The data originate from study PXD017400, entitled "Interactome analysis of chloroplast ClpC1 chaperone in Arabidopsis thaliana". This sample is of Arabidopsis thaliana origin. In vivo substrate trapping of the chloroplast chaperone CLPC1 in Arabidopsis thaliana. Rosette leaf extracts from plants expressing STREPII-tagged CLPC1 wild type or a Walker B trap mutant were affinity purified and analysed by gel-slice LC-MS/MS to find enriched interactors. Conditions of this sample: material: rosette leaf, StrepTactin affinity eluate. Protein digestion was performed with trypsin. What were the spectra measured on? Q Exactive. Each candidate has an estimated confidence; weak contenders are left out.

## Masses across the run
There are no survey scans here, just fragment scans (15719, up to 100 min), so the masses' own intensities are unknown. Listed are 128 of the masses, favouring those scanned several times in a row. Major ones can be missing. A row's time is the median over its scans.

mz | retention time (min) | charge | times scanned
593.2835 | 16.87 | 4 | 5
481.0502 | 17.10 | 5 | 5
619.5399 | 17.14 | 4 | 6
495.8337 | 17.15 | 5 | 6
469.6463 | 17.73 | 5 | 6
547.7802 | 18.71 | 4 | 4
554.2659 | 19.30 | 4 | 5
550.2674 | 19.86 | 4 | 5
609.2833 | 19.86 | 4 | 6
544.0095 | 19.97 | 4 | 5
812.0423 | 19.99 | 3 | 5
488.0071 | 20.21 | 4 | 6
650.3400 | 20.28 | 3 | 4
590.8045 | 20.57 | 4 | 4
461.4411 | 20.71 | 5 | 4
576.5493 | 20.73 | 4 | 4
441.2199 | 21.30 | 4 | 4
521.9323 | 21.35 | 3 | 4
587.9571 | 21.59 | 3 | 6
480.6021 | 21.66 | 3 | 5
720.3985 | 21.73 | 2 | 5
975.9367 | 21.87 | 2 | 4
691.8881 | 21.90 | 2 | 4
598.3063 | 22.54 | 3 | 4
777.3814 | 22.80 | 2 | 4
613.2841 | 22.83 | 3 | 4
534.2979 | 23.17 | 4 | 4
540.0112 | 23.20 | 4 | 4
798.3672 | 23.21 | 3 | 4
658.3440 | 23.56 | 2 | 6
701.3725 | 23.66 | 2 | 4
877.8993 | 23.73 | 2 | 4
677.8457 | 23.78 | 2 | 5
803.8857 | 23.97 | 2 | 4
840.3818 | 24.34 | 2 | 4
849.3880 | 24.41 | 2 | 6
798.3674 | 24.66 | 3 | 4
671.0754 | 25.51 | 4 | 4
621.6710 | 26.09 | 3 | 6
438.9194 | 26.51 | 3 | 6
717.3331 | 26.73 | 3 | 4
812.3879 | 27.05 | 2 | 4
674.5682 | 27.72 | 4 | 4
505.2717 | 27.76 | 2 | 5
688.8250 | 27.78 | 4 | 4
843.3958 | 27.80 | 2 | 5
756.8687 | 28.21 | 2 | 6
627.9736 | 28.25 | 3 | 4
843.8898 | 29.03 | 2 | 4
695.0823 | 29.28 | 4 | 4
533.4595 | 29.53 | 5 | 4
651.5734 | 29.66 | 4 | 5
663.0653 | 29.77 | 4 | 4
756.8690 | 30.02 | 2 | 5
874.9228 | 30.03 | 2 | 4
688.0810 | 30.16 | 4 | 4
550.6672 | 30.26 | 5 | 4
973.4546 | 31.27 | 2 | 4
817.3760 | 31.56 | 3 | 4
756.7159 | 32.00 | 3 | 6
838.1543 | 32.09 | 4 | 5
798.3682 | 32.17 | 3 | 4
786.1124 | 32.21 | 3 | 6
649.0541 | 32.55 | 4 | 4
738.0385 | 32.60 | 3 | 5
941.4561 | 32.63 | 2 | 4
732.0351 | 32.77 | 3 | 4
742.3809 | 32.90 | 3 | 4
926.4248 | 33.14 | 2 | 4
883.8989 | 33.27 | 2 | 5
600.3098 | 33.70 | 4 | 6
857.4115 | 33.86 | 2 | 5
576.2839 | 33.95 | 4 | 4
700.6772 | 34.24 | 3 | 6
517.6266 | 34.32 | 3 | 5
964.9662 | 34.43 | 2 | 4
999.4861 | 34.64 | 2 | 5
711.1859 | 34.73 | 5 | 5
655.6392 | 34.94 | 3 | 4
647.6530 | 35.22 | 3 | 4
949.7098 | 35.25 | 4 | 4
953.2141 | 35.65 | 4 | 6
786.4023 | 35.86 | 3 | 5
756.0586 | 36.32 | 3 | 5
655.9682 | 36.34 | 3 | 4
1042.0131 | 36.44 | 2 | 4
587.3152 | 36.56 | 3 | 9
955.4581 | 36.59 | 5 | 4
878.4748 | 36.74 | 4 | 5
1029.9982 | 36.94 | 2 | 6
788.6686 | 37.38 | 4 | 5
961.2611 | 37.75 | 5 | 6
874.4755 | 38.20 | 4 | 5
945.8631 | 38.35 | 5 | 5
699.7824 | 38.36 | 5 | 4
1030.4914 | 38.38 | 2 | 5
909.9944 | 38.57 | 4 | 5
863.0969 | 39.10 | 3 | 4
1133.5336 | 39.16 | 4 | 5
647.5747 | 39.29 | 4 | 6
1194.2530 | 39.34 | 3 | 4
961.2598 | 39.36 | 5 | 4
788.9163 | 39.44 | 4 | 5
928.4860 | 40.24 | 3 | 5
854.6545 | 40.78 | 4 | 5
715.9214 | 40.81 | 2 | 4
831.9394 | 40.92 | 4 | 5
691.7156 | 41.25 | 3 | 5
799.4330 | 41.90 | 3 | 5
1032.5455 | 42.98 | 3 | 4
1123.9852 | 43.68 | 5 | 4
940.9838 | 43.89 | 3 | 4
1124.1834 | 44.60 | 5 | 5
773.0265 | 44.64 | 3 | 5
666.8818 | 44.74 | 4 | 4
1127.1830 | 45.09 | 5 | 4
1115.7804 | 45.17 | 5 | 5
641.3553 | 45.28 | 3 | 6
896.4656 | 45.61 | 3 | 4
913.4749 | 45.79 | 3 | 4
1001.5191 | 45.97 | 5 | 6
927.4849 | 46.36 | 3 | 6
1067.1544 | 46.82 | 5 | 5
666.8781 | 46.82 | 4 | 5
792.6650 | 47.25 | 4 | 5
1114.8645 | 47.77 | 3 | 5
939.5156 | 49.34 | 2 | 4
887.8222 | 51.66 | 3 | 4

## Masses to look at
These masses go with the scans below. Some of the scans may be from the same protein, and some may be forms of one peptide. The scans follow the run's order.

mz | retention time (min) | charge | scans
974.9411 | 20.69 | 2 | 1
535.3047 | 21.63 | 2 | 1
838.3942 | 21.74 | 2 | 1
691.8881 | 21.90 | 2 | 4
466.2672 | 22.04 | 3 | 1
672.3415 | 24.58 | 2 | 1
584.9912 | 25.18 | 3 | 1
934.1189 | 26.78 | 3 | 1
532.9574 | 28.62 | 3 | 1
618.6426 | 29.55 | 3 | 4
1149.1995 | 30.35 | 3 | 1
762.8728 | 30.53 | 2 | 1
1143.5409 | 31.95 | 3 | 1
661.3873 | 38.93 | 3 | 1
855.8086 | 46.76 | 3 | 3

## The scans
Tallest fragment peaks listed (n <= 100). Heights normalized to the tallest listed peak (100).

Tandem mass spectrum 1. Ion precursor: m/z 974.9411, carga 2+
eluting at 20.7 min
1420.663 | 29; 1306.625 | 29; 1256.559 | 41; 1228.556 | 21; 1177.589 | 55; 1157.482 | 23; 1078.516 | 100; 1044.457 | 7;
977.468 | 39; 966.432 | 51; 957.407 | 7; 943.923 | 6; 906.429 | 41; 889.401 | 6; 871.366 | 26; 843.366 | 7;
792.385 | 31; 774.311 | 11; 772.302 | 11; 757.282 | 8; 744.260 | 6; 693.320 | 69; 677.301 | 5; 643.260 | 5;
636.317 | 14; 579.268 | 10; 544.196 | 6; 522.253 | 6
Best match: M[Oxidation]VGE[Dehydrated]NNEVTANVGGGSSSNK
Assignment confidence: probable, 85%
Annotation: {"y5": 522.253, "y6": 579.268, "b6": 643.260, "y8": 693.320, "b7": 772.302, "y9": 792.385, "y18-NH3++": 843.366, "b8": 871.366, "y10-NH3": 889.401, "y10": 906.429, "prec-NH3++": 966.432, "y11": 977.468, "y12": 1078.516, "b11": 1157.482, "y13": 1177.589, "b12": 1256.559, "y14": 1306.625, "y15": 1420.663}

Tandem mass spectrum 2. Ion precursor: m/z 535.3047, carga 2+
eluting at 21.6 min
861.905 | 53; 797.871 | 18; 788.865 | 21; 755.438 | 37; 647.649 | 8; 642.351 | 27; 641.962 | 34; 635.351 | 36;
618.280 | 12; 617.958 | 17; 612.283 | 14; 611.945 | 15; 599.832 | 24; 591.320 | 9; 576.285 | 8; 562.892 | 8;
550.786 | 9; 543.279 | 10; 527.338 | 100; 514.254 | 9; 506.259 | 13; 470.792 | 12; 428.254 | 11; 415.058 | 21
Best match: EGKLDPVVGR
Assignment confidence: likely, 70%
Annotation: {"b4": 428.254, "y5": 527.338, "b5": 543.279, "y6": 642.351, "y7": 755.438}

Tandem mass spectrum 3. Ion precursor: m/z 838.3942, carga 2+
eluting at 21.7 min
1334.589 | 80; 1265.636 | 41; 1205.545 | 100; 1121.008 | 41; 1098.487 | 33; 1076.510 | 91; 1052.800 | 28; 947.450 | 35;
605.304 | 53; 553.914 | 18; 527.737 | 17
Best match: LEVEEEENVTQSNR
Assignment confidence: probable, 90%
Annotation: {"y5": 605.304, "y8": 947.450, "y9": 1076.510, "y10": 1205.545, "y11": 1334.589}

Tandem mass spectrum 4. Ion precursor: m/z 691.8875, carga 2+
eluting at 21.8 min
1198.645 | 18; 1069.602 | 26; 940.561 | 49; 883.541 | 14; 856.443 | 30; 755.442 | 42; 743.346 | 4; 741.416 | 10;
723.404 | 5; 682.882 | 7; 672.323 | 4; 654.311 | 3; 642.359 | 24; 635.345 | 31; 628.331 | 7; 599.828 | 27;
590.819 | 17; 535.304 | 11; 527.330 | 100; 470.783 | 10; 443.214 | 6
Best match: LAEEGKLDPVVGR
Assignment confidence: confident, 99%
Annotation: {"b4": 443.214, "y9++": 470.783, "y5": 527.330, "y10++": 535.304, "y11-H2O++": 590.819, "y11++": 599.828, "b6": 628.331, "y12++": 635.345, "y6": 642.359, "prec-H2O++": 682.882, "b7-H2O": 723.404, "b7": 741.416, "y7": 755.442, "b8": 856.443, "y8": 883.541, "y9": 940.561, "y10": 1069.602, "y11": 1198.645}

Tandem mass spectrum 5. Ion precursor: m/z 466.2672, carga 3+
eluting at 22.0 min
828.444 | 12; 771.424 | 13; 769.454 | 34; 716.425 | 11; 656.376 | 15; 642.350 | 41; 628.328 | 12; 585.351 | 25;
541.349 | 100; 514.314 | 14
Best match: LAEEGKLDPVVGR[Methyl]
Assignment confidence: unlikely, 35%
Annotation: {"y5": 541.349, "b6": 628.328, "y12++": 642.350, "y6": 656.376, "y7": 769.454}

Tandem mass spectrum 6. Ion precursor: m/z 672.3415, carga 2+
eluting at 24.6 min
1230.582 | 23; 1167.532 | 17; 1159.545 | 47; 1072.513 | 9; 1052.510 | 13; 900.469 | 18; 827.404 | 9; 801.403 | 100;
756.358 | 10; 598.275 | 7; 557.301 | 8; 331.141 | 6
Best match: IASGDVPET[Formyl]IEGK
Assignment confidence: unlikely, 35%
Annotation: {"internal-PET[Formyl]IE": 598.275, "y7": 801.403, "y8": 900.469, "y10": 1072.513, "y11": 1159.545, "y12": 1230.582}

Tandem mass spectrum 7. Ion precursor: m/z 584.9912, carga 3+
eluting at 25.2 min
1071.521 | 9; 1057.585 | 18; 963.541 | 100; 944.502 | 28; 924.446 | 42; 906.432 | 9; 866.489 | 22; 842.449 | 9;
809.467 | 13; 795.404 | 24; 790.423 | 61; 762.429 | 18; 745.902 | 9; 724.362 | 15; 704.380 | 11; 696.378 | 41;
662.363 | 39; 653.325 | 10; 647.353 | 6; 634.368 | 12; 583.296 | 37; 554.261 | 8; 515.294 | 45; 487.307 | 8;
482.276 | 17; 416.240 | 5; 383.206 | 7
Best match: RGTTVFQPGLLAEAHR
Assignment confidence: probable, 90%
Annotation: {"y9++": 482.276, "b5": 515.294, "y5": 583.296, "a6": 634.368, "b6": 662.363, "y6": 696.378, "a7": 762.429, "b7": 790.423, "y7": 809.467, "y8": 866.489, "b9": 944.502, "y9": 963.541, "b10": 1057.585}
Looks chimeric with: VFEAAVEYSR [z=2] - y4 554.261, y5 653.325, y6 724.362, y7 795.404, y8 924.446, y9 1071.521

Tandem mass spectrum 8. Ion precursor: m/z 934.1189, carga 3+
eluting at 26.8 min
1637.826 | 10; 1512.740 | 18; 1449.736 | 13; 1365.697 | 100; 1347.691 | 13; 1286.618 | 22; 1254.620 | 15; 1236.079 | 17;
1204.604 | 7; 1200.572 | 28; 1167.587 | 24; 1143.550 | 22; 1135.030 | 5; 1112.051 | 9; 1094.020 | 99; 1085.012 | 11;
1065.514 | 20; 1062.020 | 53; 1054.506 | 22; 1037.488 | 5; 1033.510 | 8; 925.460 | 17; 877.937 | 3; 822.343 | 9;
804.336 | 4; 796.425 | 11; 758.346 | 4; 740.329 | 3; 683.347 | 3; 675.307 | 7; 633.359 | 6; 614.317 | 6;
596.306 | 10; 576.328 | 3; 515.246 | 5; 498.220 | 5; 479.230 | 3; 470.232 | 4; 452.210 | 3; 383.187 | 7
Best match: EVTANVGGGSSSNKM[Oxidation]PTLEEYGTNLTK
Assignment confidence: confident, 99%
Annotation: {"b4-H2O": 383.187, "b5-NH3": 498.220, "b5": 515.246, "y5": 576.328, "b6-H2O": 596.306, "b6": 614.317, "y6": 633.359, "y12++": 683.347, "b16-NH3++": 758.346, "y7": 796.425, "y15++": 877.937, "y8": 925.460, "y20-CH4SO++": 1033.510, "y9-NH3": 1037.488, "y9": 1054.506, "y21-CH4SO++": 1062.020, "y20++": 1065.514, "y21-H2O++": 1085.012, "y21++": 1094.020, "y22-NH3++": 1135.030, "y22++": 1143.550, "y10": 1167.587, "y23++": 1200.572, "y24++": 1236.079, "y25-CH4SO++": 1254.620, "y25++": 1286.618, "y12-H2O": 1347.691, "y12": 1365.697, "y13": 1512.740}

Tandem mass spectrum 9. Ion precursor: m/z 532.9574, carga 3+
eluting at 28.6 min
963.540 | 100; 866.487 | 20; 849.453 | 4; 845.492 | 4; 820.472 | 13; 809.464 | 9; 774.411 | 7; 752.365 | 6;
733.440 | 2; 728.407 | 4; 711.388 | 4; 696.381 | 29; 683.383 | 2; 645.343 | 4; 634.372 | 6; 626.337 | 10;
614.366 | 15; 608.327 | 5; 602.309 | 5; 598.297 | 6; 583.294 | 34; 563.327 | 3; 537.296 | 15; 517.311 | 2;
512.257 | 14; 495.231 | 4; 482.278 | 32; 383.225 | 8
Relative to scan 7, this peptide measures about 156.10 Da lighter. The peaks in common include that scan's y5, y6, y7, y8, y9 and y9++.
Best match: GTTVFQPGLLAEAHR
Assignment confidence: probable, 90%
Annotation: {"y9++": 482.278, "y4-NH3": 495.231, "y4": 512.257, "y10-H2O++": 537.296, "y5": 583.294, "y6": 696.381, "y13-NH3++": 711.388, "y7": 809.464, "y8-NH3": 849.453, "y8": 866.487, "y9": 963.540}

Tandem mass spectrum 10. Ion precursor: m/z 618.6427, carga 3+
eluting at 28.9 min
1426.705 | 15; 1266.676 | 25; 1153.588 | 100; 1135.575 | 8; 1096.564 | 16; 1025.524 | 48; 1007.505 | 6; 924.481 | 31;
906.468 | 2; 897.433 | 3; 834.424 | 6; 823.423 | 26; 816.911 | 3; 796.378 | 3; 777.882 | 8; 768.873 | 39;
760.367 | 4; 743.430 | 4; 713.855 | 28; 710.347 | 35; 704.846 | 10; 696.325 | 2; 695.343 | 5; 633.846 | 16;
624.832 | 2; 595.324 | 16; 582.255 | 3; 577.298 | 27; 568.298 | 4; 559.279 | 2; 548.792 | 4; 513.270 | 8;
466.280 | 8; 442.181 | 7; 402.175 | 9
Best match: GELQC[Carbamidomethyl]IGATTLDEYRK
Assignment confidence: possible, 50%
Alternatives: GELQC[Carbamidomethyl]IGATTIDEYRK (possible, 50%)
Annotation under the best match: {"y3": 466.280, "y8++": 513.270, "y9++": 548.792, "y10-H2O++": 568.298, "y10++": 577.298, "y4": 595.324, "y11-H2O++": 624.832, "y11++": 633.846, "y12-H2O++": 704.846, "y5": 710.347, "y12++": 713.855, "y13-H2O++": 768.873, "y13++": 777.882, "y6": 823.423, "y14++": 834.424, "y7-H2O": 906.468, "y7": 924.481, "y8-H2O": 1007.505, "y8": 1025.524, "y9": 1096.564, "y10-H2O": 1135.575, "y10": 1153.588, "y11": 1266.676, "y12": 1426.705}

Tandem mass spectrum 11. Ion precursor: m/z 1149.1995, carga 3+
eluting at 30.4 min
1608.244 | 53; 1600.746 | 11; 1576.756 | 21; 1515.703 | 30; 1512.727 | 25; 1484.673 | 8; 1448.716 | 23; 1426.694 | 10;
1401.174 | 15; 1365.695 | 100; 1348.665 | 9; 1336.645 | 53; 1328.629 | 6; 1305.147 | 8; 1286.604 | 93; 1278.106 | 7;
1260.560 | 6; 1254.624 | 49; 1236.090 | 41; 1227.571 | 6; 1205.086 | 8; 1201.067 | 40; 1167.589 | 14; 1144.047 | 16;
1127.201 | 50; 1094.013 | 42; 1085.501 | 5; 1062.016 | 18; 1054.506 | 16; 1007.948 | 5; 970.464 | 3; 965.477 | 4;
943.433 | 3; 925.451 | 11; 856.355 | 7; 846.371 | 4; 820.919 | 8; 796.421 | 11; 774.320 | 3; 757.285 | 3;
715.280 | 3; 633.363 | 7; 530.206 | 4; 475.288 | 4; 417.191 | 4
Best match: MVGENNEVTANVGGGSSSN[Deamidated]KM[Oxidation]PTLEEYGTNLTK
Assignment confidence: possible, 45%
Alternatives: MVGENNEVTAN[Deamidated]VGGGSSSNKM[Oxidation]PTLEEYGTNLTK (unlikely, 20%)
Annotation under the best match: {"y4": 475.288, "y6": 633.363, "b7-NH3": 757.285, "b7": 774.320, "y7": 796.421, "y14++": 820.919, "b8-NH3": 856.355, "y8": 925.451, "y17++": 965.477, "y9": 1054.506, "y21-H2O++": 1085.501, "y22++": 1144.047, "y10": 1167.589, "y23++": 1201.067, "y24-H2O++": 1227.571, "y25-H2O++": 1278.106, "y26++": 1336.645, "y12-NH3": 1348.665, "y12": 1365.695, "y27++": 1401.174, "y13": 1512.727, "y31++": 1608.244}

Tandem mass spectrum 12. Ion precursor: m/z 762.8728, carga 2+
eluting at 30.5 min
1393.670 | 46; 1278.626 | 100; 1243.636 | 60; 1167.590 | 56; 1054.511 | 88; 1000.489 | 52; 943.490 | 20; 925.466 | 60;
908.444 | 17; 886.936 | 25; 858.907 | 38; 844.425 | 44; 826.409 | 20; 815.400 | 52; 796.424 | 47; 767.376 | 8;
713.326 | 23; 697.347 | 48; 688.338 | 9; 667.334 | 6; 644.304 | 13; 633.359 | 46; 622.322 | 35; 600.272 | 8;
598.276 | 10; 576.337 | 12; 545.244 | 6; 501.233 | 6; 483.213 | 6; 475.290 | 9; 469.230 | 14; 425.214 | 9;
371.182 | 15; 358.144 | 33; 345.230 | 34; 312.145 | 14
Against scan 8, the neutral mass is about 1275.60 Da lighter. Recurring here: scan 8's y5, y6, y7, y8, y9 and y10.
Best match: MPT[Formyl]LEEYGTNLTK
Assignment confidence: probable, 85%
Annotation: {"b3": 358.144, "internal-PT[Formyl]LE": 469.230, "y4": 475.290, "y5": 576.337, "internal-PT[Formyl]LEE": 598.276, "b5": 600.272, "y6": 633.359, "y12-H2O++": 688.338, "y12++": 697.347, "y7": 796.424, "y8-NH3": 908.444, "y8": 925.466, "y9": 1054.511, "y10": 1167.590, "y11-H2O": 1278.626}

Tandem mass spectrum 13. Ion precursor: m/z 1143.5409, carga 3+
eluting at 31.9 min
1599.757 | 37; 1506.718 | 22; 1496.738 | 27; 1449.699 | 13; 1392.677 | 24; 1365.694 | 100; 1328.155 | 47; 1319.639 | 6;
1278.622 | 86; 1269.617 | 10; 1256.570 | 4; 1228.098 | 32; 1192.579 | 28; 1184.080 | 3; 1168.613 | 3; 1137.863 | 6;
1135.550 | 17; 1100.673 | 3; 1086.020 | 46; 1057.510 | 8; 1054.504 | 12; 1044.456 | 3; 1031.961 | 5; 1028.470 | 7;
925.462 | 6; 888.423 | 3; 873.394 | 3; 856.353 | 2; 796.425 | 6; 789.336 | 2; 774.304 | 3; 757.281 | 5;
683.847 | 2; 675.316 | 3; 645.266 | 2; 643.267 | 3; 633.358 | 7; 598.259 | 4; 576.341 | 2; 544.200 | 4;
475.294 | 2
Against scan 8, the neutral mass is about 628.27 Da heavier. Recurring here: that scan's y5, y6, y7, y8, y9 and y12.
Best match: MVGENNEVTANVGGGSSSNKMPTLEEYGTNLTK
Assignment confidence: confident, 99%
Annotation: {"y4": 475.294, "y5": 576.341, "y6": 633.358, "b6": 645.266, "b7-NH3": 757.281, "b7": 774.304, "y7": 796.425, "b8-NH3": 856.353, "y8": 925.462, "y9": 1054.504, "y20++": 1057.510, "y21++": 1086.020, "y22++": 1135.550, "prec-NH3+++": 1137.863, "y23-NH3++": 1184.080, "y23++": 1192.579, "y24++": 1228.098, "y25-H2O++": 1269.617, "y25++": 1278.622, "y26-NH3++": 1319.639, "y26++": 1328.155, "y12": 1365.694, "y27++": 1392.677, "y28++": 1449.699, "y13": 1496.738, "y29++": 1506.718, "y31++": 1599.757}

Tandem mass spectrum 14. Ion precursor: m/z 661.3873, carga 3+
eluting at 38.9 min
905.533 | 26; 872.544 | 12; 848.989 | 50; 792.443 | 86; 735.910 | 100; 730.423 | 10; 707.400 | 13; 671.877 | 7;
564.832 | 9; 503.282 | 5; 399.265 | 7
Best match: TALLLGAVDREIGGIAISGR
Assignment confidence: probable, 90%
Annotation: {"b4": 399.265, "y11++": 564.832, "y13++": 671.877, "y14++": 707.400, "y8": 730.423, "y15++": 735.910, "y16++": 792.443, "y17++": 848.989, "y18++": 905.533}

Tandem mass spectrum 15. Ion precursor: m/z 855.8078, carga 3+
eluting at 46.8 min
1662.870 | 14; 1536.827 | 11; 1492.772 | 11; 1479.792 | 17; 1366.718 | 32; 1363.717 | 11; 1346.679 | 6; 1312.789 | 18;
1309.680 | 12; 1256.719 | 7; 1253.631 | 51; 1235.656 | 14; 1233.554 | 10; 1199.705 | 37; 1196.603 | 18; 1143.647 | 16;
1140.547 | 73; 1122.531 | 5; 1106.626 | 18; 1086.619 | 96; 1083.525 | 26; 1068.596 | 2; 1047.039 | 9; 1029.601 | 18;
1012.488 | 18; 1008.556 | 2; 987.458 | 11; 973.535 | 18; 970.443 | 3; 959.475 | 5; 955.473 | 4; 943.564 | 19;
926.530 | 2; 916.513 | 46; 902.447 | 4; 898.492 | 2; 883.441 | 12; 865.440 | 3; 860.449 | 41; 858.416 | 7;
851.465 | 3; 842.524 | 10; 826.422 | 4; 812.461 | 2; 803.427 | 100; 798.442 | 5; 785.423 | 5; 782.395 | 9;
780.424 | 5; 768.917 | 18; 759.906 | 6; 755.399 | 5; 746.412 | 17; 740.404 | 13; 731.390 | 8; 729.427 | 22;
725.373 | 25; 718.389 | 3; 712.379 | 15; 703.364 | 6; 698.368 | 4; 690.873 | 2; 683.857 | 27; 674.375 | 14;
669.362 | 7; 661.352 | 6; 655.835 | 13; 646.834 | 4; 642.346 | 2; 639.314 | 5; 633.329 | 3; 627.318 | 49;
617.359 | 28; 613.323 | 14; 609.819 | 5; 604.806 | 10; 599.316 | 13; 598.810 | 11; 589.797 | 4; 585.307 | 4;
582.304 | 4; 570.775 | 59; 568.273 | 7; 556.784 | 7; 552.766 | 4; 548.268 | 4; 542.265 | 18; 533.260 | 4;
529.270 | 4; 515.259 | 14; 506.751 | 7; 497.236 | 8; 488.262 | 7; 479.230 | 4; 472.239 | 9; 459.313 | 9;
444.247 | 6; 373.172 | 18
Best match: LGH[Carbamidomethyl]NFVGTEQILLGLIGEGTGIAAK
Assignment confidence: likely, 65%
Annotation: {"internal-TEQI": 472.239, "b4": 479.230, "b9++": 506.751, "b10++": 570.775, "y7": 617.359, "b11++": 627.318, "b12++": 683.857, "b6": 725.373, "b13-H2O++": 731.390, "b13++": 740.404, "y8": 746.412, "b14-H2O++": 759.906, "b14++": 768.917, "b7": 782.395, "y9-H2O": 785.423, "y9": 803.427, "b8-H2O": 865.440, "b8": 883.441, "y10-H2O": 898.492, "y10": 916.513, "b9": 1012.488, "y11": 1029.601, "y12-H2O": 1068.596, "y12": 1086.619, "b10-H2O": 1122.531, "b10": 1140.547, "y13": 1199.705, "b11": 1253.631, "y14": 1312.789, "b12": 1366.718, "b13": 1479.792, "b14": 1536.827}

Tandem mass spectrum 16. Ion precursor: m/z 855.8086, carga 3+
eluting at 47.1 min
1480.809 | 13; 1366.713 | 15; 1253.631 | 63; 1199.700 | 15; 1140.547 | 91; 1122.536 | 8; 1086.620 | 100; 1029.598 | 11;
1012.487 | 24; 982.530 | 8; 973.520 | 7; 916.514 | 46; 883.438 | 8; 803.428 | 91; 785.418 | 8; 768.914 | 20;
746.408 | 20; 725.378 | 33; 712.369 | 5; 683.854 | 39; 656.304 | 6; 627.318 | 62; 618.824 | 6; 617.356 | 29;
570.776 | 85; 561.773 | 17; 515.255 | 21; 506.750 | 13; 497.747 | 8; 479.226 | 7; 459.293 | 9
Best match: LGH[Carbamidomethyl]NFVGTEQILLGLIGEGTGIAAK
Assignment confidence: possible, 45%
Alternatives: [Carbamidomethyl]-LGHNFVGTEQILLGLIGEGTGIAAK (unlikely, 15%)
Annotation under the best match: {"y5": 459.293, "b9-H2O++": 497.747, "b9++": 506.750, "b10-H2O++": 561.773, "b10++": 570.776, "y7": 617.356, "b11++": 627.318, "b12++": 683.854, "b6": 725.378, "y8": 746.408, "b14++": 768.914, "y9-H2O": 785.418, "y9": 803.428, "b8": 883.438, "y10": 916.514, "b9": 1012.487, "y11": 1029.598, "y12": 1086.620, "b10-H2O": 1122.536, "b10": 1140.547, "y13": 1199.700, "b11": 1253.631, "b12": 1366.713}

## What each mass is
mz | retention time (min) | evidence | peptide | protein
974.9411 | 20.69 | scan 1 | M[Oxidation]VGE[Dehydrated]NNEVTANVGGGSSSNK | CLPC1
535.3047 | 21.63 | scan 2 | EGKLDPVVGR (uncertain) | CLPC1 (or a close relative), if the peptide is right
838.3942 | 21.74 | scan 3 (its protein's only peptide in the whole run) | LEVEEEENVTQSNR | PMI1 (rests on one peptide)
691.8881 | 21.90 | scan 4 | LAEEGKLDPVVGR | CLPC1 (or a close relative)
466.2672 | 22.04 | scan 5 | LAEEGKLDPVVGR[Methyl] (only a guess) | CLPC1 (or a close relative), if the peptide is right
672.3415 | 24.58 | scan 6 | IASGDVPET[Formyl]IEGK (only a guess) | CLPC1 (or a close relative), if the peptide is right
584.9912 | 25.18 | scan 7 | RGTTVFQPGLLAEAHR | CHLD
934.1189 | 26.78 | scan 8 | EVTANVGGGSSSNKM[Oxidation]PTLEEYGTNLTK | CLPC1
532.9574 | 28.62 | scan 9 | GTTVFQPGLLAEAHR | CHLD
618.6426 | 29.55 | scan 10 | GELQC[Carbamidomethyl]IGATTLDEYRK (I or L uncertain) | CLPC1 (or a close relative)
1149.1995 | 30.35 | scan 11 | MVGENNEVTANVGGGSSSN[Deamidated]KM[Oxidation]PTLEEYGTNLTK (only a guess) | CLPC1, if the peptide is right
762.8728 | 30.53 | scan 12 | MPT[Formyl]LEEYGTNLTK | CLPC1 (or a close relative)
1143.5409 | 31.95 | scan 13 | MVGENNEVTANVGGGSSSNKMPTLEEYGTNLTK | CLPC1
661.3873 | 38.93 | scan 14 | TALLLGAVDREIGGIAISGR | CHLD
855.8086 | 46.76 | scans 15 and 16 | LGH[Carbamidomethyl]NFVGTEQILLGLIGEGTGIAAK (uncertain) | CLPC1 (or a close relative), if the peptide is right

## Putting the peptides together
- Scans 1, 4, 8, 10, 12 and 13: 6 peptides of Chaperone protein ClpC1, chloroplastic (CLPC1, Q9FI56). These scans cover residues 234-279 and 401-416 of its 929 residues. 3 of the peptides could also come from a close relative. Scans 2, 5, 6, 11, 15 and 16 may belong here too.
- Scans 7, 9 and 14: 3 peptides of Magnesium-chelatase subunit ChlD, chloroplastic (CHLD, Q9SJE1). These scans cover residues 96-115 and 201-216 of its 760 residues.